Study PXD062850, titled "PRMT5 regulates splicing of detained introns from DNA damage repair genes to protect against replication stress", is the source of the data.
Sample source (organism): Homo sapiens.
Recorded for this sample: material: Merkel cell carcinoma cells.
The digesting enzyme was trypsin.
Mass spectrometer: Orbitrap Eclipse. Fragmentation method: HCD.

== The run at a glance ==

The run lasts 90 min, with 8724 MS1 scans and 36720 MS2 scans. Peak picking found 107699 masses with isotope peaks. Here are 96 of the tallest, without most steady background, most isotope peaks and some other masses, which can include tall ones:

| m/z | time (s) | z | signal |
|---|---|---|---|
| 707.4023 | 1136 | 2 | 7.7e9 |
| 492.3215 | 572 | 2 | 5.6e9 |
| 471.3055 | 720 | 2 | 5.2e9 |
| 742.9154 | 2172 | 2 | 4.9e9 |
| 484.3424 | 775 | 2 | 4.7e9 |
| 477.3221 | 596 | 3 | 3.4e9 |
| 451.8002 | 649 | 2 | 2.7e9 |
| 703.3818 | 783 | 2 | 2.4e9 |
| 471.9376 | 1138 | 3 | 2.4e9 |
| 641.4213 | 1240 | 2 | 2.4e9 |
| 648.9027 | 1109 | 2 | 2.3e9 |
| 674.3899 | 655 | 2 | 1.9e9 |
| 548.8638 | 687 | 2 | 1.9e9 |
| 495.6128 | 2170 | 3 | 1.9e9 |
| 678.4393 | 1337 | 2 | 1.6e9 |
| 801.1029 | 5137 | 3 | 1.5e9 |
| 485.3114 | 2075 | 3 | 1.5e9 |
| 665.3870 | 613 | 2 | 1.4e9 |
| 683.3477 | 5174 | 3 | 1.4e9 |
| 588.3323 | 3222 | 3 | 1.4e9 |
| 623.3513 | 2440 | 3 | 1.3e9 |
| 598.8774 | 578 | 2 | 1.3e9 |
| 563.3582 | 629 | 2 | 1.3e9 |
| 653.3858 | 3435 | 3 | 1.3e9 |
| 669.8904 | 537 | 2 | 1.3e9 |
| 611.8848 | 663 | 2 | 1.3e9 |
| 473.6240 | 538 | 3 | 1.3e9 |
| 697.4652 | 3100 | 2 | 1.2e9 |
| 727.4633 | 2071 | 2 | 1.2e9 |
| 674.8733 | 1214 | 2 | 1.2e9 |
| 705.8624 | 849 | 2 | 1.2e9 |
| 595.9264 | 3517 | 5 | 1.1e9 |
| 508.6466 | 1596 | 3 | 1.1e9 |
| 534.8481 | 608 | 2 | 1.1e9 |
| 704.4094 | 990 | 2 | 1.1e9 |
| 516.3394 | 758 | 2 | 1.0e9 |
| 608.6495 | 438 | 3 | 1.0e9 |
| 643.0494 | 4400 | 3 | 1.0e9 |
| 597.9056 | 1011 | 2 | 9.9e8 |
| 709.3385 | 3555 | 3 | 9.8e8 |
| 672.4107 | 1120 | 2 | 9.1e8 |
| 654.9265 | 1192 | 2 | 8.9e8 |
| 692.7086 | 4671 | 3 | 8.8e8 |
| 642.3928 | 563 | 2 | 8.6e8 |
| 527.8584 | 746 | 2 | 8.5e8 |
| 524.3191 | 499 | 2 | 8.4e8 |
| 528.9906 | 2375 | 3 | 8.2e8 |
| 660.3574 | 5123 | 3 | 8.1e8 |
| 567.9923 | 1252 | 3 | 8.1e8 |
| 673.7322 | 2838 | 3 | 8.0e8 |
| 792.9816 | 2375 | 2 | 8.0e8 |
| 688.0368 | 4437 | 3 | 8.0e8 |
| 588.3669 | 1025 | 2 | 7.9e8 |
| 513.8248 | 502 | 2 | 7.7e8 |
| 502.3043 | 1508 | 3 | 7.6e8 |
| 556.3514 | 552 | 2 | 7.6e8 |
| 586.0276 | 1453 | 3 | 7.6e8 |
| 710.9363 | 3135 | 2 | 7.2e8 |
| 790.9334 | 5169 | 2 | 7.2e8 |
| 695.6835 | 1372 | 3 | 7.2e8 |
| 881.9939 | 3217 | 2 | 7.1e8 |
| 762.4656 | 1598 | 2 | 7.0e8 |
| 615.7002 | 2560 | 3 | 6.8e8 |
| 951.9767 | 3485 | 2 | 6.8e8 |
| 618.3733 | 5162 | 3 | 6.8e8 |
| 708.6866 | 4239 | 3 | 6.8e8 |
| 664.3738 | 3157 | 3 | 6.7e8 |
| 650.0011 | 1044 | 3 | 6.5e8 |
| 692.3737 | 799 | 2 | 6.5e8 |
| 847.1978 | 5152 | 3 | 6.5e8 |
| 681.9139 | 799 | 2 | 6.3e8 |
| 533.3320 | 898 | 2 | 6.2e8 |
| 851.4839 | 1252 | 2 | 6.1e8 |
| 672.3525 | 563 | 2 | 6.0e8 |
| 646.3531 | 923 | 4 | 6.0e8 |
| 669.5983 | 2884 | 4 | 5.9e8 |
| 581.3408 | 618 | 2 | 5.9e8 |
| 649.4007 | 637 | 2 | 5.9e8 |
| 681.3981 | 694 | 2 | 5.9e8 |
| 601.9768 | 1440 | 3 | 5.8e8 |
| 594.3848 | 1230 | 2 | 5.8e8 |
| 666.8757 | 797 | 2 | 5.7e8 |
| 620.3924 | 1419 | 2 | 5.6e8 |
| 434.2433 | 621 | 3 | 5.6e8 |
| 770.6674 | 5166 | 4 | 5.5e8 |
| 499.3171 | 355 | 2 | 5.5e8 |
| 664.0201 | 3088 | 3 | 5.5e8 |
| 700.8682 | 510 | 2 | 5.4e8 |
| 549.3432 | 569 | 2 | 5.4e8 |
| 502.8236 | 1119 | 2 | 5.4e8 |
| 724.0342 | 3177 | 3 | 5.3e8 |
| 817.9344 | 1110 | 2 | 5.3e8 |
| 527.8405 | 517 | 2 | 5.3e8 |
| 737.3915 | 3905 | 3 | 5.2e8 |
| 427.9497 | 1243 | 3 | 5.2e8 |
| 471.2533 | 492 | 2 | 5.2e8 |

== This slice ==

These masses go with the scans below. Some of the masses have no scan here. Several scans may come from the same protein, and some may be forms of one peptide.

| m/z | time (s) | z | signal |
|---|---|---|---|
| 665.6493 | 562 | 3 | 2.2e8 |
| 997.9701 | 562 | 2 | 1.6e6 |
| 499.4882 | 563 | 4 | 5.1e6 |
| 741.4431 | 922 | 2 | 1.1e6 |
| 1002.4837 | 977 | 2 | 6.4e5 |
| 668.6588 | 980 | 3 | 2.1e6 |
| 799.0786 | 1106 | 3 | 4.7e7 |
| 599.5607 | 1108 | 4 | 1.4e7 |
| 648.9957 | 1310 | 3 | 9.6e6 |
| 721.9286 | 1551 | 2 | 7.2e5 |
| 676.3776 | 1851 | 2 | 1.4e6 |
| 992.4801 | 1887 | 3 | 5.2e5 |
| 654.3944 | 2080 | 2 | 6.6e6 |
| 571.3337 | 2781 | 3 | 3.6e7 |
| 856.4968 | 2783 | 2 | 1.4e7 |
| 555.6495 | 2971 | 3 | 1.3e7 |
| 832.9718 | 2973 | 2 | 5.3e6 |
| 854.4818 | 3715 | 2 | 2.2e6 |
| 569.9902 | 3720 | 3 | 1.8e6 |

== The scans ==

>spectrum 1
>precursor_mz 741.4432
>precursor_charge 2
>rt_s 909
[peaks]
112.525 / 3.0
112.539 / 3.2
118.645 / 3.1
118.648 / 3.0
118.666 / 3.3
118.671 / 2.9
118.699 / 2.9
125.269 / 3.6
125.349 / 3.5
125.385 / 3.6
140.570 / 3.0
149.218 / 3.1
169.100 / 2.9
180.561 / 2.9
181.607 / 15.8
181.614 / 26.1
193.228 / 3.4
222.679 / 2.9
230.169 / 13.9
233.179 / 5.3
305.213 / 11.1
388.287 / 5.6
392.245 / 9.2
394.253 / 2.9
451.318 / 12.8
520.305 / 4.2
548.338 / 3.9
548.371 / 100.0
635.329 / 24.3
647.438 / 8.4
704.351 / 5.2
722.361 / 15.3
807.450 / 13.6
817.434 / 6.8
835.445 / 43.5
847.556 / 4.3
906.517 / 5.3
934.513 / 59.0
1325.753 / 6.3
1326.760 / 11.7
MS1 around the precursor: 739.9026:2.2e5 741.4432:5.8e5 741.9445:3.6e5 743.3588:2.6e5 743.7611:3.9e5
Match: [+304.2071]-SQDSLVPK[+304.2071]
Probability correct: 99%
Source protein: Zinc finger protein 512B (ZNF512B, Q96KM6)
Assigned peaks: 548.371: y2, 934.513: b6, 835.445: b5, 635.329: b3, 722.361: b4, 807.450: a5, 451.318: y1, 305.213: whole tag, 392.245: b1, 647.438: y3, 817.434: b5-H2O, 906.517: a6, 704.351: b4-H2O, 847.556: y5, 520.305: b2

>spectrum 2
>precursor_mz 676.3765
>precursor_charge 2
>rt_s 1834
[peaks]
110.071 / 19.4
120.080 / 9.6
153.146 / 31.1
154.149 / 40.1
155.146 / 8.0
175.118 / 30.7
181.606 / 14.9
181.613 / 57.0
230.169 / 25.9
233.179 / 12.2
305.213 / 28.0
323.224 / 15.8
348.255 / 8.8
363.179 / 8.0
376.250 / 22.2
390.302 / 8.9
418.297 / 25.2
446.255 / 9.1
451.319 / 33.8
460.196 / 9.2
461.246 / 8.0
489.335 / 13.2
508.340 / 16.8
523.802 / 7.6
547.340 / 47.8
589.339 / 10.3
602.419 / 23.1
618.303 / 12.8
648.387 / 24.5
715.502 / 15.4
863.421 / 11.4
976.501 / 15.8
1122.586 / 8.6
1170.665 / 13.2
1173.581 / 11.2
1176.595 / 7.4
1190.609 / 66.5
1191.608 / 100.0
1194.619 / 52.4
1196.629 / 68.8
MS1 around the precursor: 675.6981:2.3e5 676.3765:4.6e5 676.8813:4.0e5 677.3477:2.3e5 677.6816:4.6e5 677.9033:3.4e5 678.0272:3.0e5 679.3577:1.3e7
Match: [+304.2071]-ALLLC[+57.0215]NGMR
Probability correct: 99%
Source protein: C-Maf-inducing protein (CMIP, Q8IY22)
Assigned peaks: 175.118: y1, 305.213: whole tag, 602.419: b3, 376.250: b1, 976.501: y8, 715.502: b4, 489.335: b2, 863.421: y7, 460.196: y4-NH3, 348.255: a1, 363.179: y3

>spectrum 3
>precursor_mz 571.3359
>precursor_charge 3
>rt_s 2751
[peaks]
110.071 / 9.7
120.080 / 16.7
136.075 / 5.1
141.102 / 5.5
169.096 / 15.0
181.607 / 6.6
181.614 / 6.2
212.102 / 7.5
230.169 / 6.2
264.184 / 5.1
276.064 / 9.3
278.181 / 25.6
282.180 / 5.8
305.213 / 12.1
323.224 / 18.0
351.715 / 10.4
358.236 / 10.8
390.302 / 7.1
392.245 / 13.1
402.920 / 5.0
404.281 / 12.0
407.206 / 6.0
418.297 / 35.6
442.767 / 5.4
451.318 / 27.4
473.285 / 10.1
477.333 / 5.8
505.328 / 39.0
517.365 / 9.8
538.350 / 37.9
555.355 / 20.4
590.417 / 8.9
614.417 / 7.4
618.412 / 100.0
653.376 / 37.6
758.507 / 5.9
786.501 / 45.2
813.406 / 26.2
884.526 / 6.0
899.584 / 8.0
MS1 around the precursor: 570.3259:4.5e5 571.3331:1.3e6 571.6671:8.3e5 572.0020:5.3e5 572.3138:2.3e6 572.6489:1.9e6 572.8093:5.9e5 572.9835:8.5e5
Match: [+304.2071]-SLLPALC[+57.0215]DSK[+304.2071]
Probability correct: 99%
Source protein: DNA repair nuclease/redox regulator APEX1 (APEX1, P27695)
Assigned peaks: 618.412: b3, 786.501: b5, 505.328: b2, 538.350: y2, 653.376: y3, 451.318: y1, 813.406: y4, 169.096: internal PA, 392.245: b1, 305.213: whole tag, 276.064: internal C[+57.0215]D, 590.417: a3, 899.584: b6, 407.206: y4^2+, 758.507: a5, 282.180: internal LPA, 477.333: a2, 141.102: internal PA-CO

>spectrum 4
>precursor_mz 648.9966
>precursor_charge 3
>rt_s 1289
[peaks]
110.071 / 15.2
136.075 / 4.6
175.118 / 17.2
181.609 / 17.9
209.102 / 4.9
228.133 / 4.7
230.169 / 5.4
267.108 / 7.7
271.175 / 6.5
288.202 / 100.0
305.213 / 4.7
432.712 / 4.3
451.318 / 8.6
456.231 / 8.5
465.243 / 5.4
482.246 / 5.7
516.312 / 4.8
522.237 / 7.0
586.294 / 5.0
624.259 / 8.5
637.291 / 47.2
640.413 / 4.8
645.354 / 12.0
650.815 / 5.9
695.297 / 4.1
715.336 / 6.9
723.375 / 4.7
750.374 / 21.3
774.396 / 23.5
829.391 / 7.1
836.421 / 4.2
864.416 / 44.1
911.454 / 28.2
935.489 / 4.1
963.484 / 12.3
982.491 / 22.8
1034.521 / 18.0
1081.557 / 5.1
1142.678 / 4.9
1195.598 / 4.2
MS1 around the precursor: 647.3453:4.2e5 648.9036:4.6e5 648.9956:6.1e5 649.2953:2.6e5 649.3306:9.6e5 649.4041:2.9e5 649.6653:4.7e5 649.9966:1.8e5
Match: [+304.2071]-C[+57.0215]GDLNVAHEEIDLR
Probability correct: 99%
Source protein: DNA repair nuclease/redox regulator APEX1 (APEX1, P27695)
Assigned peaks: 288.202: y2, 637.291: b3, 864.416: b5, 911.454: y7, 774.396: y6, 982.491: y8, 750.374: b4, 1034.521: b7, 175.118: y1, 110.071: imm H, 963.484: b6, 645.354: y5, 456.231: y7^2+, 267.108: internal HE, 829.391: b12^2+, 715.336: b10^2+, 271.175: y2-NH3, 650.815: b9^2+, 465.243: b1, 1081.557: y9, 586.294: b8^2+, 209.102: internal AH, 516.312: y4, 228.133: internal LN, 305.213: whole tag, 1195.598: y10, 836.421: a5, 935.489: a6

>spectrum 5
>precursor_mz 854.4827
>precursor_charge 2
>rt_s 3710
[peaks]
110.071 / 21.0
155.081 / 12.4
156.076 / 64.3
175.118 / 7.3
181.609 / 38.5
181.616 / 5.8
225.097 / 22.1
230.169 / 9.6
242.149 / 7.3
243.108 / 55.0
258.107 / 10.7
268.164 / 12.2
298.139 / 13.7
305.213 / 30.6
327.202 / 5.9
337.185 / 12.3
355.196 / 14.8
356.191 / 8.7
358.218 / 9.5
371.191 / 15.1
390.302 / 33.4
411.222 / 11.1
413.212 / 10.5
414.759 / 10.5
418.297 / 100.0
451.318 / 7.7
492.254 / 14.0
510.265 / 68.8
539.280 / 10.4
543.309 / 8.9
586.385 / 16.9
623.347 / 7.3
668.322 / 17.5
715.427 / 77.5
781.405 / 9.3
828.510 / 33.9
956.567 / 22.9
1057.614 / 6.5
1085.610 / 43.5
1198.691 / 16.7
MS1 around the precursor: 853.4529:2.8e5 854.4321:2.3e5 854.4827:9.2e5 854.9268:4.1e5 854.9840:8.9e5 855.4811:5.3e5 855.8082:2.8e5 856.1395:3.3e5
Match: [+304.2071]-LPAELQELPGLSH
Probability correct: 99%
Source protein: DNA repair nuclease/redox regulator APEX1 (APEX1, P27695)
Assigned peaks: 418.297: b1, 715.427: b4, 510.265: y5, 156.076: y1, 243.108: y2, 1085.610: b7, 828.510: b5, 390.302: a1, 305.213: whole tag, 956.567: b6, 225.097: y2-H2O, 110.071: imm H, 668.322: internal PAELQE, 586.385: b3, 1198.691: b8, 371.191: internal ELQ, 355.196: internal PGLS, 492.254: y5-H2O, 298.139: internal PAE, 155.081: internal PG, 268.164: internal LPG, 411.222: internal PAEL, 258.107: internal QE, 413.212: y4, 539.280: internal PAELQ, 356.191: y3, 242.149: internal LQ, 623.347: y6, 1057.614: a7

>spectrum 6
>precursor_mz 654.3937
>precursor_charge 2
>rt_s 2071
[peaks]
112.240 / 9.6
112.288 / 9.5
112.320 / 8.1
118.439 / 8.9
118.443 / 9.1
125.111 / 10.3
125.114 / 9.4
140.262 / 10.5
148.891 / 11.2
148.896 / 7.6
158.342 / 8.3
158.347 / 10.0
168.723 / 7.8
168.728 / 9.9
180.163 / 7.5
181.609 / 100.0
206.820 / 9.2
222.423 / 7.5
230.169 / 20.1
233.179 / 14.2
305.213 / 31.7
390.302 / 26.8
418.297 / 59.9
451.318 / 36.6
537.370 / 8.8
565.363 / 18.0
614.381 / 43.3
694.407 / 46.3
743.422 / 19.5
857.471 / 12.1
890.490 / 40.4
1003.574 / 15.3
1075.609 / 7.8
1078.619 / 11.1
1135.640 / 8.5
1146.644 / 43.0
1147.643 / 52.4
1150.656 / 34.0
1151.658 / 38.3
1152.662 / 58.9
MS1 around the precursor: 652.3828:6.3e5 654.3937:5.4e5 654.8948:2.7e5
Match: unidentified

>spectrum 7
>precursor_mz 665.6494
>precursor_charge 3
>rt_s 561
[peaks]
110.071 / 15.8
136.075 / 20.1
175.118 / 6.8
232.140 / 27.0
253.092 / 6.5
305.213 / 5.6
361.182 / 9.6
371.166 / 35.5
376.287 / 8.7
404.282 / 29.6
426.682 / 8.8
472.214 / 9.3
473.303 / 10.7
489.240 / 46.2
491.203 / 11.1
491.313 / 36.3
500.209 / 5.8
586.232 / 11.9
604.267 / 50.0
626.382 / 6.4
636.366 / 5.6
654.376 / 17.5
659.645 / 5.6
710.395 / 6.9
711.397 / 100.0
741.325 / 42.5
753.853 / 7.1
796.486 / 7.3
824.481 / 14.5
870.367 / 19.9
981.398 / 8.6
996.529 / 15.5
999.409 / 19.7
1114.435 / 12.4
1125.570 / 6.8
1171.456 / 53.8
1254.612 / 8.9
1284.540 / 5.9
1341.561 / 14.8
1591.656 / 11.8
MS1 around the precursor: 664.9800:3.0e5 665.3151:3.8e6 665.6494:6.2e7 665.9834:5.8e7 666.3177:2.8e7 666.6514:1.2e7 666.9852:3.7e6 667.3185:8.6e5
Match: [+304.2071]-VSYGIGDEEHDQEGR
Probability correct: 99%
Source protein: DNA repair nuclease/redox regulator APEX1 (APEX1, P27695)
Assigned peaks: 711.397: b4, 1171.456: y10, 604.267: y5, 489.240: y4, 741.325: y6, 491.313: b2, 371.166: y6^2+, 404.282: b1, 232.140: y2, 136.075: imm Y, 870.367: y7, 999.409: y8, 654.376: b3, 110.071: imm H, 996.529: b7, 1341.561: y12, 824.481: b5, 1114.435: y9, 586.232: y10^2+, 1591.656: y14, 491.203: y8-H2O^2+, 473.303: b2-H2O, 361.182: y3, 472.214: y4-NH3, 1254.612: b9, 426.682: y7-H2O^2+, 376.287: a1, 981.398: y8-H2O, 796.486: a5, 753.853: b11^2+, 175.118: y1, 1125.570: b8, 253.092: internal HD, 626.382: a3, 1284.540: y11, 500.209: y8^2+, 659.645: precursor-H2O^3+, 636.366: b3-H2O, 305.213: whole tag

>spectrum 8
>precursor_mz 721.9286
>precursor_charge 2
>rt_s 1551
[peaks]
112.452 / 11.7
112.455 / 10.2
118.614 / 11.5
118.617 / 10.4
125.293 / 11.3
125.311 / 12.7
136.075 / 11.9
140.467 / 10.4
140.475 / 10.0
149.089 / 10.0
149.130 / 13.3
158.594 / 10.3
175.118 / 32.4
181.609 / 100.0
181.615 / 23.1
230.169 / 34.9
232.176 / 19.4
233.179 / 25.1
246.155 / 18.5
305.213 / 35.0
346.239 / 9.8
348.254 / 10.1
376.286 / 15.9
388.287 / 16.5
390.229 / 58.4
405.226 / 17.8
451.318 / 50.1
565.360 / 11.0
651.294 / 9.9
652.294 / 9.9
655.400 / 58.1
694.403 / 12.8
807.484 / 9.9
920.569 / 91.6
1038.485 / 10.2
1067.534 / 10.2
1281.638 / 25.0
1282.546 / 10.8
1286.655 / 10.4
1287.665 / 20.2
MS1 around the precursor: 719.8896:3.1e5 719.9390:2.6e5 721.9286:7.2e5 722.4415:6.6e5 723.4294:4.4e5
Match: [+304.2071]-SMIELNK[+304.2071]
Probability correct: 50%
Source protein: Cation channel sperm-associated auxiliary subunit epsilon (CATSPERE, Q5SY80), if the peptide is right
Assigned peaks: 920.569: y5, 451.318: y1, 305.213: whole tag, 565.360: y2, 807.484: y4

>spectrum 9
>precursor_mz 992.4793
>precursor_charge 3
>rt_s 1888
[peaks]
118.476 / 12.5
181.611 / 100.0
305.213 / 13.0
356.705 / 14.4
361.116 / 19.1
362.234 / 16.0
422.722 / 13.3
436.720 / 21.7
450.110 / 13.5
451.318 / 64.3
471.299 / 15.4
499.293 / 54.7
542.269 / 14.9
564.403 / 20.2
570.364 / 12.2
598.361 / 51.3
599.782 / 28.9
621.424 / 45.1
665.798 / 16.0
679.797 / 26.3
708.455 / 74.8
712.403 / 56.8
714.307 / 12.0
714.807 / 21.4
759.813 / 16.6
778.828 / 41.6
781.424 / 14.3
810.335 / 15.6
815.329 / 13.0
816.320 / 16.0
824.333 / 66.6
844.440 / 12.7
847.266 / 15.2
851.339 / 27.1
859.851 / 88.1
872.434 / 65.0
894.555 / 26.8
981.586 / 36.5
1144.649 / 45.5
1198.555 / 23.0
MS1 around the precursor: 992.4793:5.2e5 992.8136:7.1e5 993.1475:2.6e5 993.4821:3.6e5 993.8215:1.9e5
Match: [+304.2071]-GHVNC[+57.0215]PNDC[+57.0215]C[+57.0215]EAIYSSVSGLK[+304.2071]
Probability correct: 99%
Source protein: Zinc finger protein 512B (ZNF512B, Q96KM6)
Assigned peaks: 859.851: b12^2+, 708.455: y4, 824.333: b11^2+, 872.434: b5, 451.318: y1, 712.403: b4, 499.293: b2, 598.361: b3, 1144.649: y8, 621.424: y3, 981.586: y7, 599.782: b8^2+, 851.339: b12-NH3^2+, 894.555: y6, 679.797: b9^2+, 1198.555: b8, 436.720: b5^2+, 564.403: y2, 361.116: internal C[+57.0215]EA, 759.813: b10^2+, 362.234: b1, 471.299: a2, 542.269: b7^2+, 356.705: b4^2+, 450.110: internal C[+57.0215]C[+57.0215]E, 815.329: b11-H2O^2+, 305.213: whole tag, 844.440: a5, 570.364: a3

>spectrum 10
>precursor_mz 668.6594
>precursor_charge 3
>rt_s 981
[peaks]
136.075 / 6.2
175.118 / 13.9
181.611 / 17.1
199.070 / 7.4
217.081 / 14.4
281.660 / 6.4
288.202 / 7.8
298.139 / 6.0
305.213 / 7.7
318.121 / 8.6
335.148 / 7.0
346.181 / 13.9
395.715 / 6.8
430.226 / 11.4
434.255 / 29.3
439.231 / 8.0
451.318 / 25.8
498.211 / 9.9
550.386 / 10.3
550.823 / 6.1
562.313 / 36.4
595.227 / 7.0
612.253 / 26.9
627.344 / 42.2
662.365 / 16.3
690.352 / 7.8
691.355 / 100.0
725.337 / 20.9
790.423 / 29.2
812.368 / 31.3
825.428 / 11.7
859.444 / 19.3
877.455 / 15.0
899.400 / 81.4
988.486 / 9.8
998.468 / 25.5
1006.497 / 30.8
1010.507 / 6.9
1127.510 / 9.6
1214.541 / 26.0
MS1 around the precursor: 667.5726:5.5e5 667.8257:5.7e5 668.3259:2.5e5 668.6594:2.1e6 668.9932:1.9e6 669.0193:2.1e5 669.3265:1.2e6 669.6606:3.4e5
Match: [+304.2071]-EQEVSEVSSLNYC[+57.0215]R
Probability correct: 99%
Source protein: Zinc finger protein Rlf (RLF, Q13129)
Assigned peaks: 691.355: b3, 899.400: y7, 562.313: b2, 812.368: y6, 1006.497: b6, 434.255: b1, 790.423: b4, 612.253: y4, 1214.541: y10, 998.468: y8, 725.337: y5, 859.444: b5-H2O, 877.455: b5, 217.081: internal SE, 175.118: y1, 498.211: y3, 988.486: b6-H2O, 1127.510: y9, 318.121: y2-NH3, 305.213: whole tag, 199.070: internal SE-H2O, 595.227: y4-NH3, 335.148: y2, 136.075: imm Y

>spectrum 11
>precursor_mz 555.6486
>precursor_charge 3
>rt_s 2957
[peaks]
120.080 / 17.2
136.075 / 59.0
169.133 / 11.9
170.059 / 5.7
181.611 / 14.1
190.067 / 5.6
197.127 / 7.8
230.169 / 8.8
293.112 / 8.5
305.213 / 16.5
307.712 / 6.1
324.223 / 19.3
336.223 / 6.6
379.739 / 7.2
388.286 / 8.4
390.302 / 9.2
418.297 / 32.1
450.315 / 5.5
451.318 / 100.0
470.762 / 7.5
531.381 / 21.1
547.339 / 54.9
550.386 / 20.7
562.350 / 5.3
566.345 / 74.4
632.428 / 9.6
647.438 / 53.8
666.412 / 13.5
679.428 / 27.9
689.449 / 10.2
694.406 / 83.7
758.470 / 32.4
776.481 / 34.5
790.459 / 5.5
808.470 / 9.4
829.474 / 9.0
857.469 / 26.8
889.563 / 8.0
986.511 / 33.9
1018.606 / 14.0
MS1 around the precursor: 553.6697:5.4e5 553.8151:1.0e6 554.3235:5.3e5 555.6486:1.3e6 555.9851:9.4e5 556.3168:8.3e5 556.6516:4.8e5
Match: [+304.2071]-IEFYELDK[+304.2071]
Probability correct: 99%
Source protein: Phosphomannomutase 2 (PMM2, O15305)
Assigned peaks: 451.318: y1, 694.406: b3, 566.345: y2, 136.075: imm Y, 547.339: b2, 986.511: b5, 418.297: b1, 679.428: y3, 857.469: b4, 120.080: imm F, 305.213: whole tag, 666.412: a3, 808.470: y4, 390.302: a1, 829.474: a4, 293.112: internal YE, 790.459: y4-H2O
Probably mixed in: [+304.2071]-LLTGSLEPVK[+304.2071], charge 3, m/z 555.68; its peaks: 531.381: b2, 550.386: y2, 632.428: b3, 647.438: y3, 689.449: b4, 776.481: b5, 889.563: b6, 1018.606: b7

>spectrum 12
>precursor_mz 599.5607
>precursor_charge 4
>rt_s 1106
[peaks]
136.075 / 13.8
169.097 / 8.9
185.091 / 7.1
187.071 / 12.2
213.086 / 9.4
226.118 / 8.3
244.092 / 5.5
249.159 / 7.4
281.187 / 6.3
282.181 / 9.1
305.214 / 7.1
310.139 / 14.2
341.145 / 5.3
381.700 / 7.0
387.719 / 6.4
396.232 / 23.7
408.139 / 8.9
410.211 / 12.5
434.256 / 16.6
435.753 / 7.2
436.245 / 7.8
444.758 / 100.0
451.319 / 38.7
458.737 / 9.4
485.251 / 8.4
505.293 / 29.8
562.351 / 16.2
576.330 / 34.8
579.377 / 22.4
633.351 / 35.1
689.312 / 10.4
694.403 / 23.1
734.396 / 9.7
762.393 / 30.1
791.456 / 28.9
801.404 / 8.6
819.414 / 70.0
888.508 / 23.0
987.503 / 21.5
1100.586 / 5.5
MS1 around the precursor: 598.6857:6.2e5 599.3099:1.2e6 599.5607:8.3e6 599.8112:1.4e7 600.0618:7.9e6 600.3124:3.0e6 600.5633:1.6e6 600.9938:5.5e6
Match: [+304.2071]-EAAGEGPALYEDPPDQK[+304.2071]
Probability correct: 99%
Source protein: DNA repair nuclease/redox regulator APEX1 (APEX1, P27695)
Assigned peaks: 444.758: y5^2+, 819.414: b6, 451.319: y1, 633.351: b4, 576.330: b3, 762.393: b5, 505.293: b2, 791.456: y4, 396.232: y4^2+, 694.403: y3, 888.508: y5, 579.377: y2, 987.503: b8, 434.256: b1, 562.351: y2-NH3, 310.139: internal DPP, 136.075: imm Y, 187.071: internal GE, 689.312: internal PALYED, 734.396: a5, 213.086: internal DP, 282.181: internal PAL, 169.097: internal PA, 408.139: internal YED, 801.404: b6-H2O, 226.118: internal GPA, 436.245: y5-NH3^2+, 435.753: y5-H2O^2+, 305.214: whole tag, 185.091: internal DP-CO, 387.719: y4-NH3^2+, 1100.586: b9, 244.092: internal DQ, 341.145: internal PDQ

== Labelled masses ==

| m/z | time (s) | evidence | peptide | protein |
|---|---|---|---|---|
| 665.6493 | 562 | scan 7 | [+304.2071]-VSYGIGDEEHDQEGR | APEX1 |
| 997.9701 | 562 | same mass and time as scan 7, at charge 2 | [+304.2071]-VSYGIGDEEHDQEGR | APEX1 |
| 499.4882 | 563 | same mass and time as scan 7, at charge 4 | [+304.2071]-VSYGIGDEEHDQEGR | APEX1 |
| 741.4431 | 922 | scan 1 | [+304.2071]-SQDSLVPK[+304.2071] | ZNF512B |
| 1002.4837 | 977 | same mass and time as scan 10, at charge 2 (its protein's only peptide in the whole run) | [+304.2071]-EQEVSEVSSLNYC[+57.0215]R | RLF (rests on one peptide) |
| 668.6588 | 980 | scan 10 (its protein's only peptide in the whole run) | [+304.2071]-EQEVSEVSSLNYC[+57.0215]R | RLF (rests on one peptide) |
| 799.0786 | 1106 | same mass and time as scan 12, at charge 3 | [+304.2071]-EAAGEGPALYEDPPDQK[+304.2071] | APEX1 |
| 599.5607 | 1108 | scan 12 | [+304.2071]-EAAGEGPALYEDPPDQK[+304.2071] | APEX1 |
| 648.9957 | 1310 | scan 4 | [+304.2071]-C[+57.0215]GDLNVAHEEIDLR | APEX1 |
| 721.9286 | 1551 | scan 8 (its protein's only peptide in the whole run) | [+304.2071]-SMIELNK[+304.2071] (uncertain) | CATSPERE, if the peptide is right (rests on one peptide) |
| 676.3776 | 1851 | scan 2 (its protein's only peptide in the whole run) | [+304.2071]-ALLLC[+57.0215]NGMR | CMIP (rests on one peptide) |
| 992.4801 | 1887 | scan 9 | [+304.2071]-GHVNC[+57.0215]PNDC[+57.0215]C[+57.0215]EAIYSSVSGLK[+304.2071] | ZNF512B |
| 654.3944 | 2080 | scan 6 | not assigned | - |
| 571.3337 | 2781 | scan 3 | [+304.2071]-SLLPALC[+57.0215]DSK[+304.2071] | APEX1 |
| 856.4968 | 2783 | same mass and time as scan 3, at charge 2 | [+304.2071]-SLLPALC[+57.0215]DSK[+304.2071] | APEX1 |
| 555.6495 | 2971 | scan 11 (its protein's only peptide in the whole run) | [+304.2071]-IEFYELDK[+304.2071] | PMM2 (rests on one peptide) |
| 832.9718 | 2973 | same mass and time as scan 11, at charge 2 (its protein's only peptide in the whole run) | [+304.2071]-IEFYELDK[+304.2071] | PMM2 (rests on one peptide) |
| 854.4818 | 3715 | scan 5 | [+304.2071]-LPAELQELPGLSH | APEX1 |
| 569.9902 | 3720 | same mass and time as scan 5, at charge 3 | [+304.2071]-LPAELQELPGLSH | APEX1 |

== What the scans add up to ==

- Scans 1 and 9: 2 peptides of Zinc finger protein 512B (ZNF512B, Q96KM6). These scans cover residues 748-768 and 824-831 of its 892 residues.
- Scans 3, 4, 5, 7 and 12: 5 peptides of DNA repair nuclease/redox regulator APEX1 (APEX1, P27695). These scans cover residues 36-52, 104-116, 142-156, 208-221 and 290-299 of its 318 residues.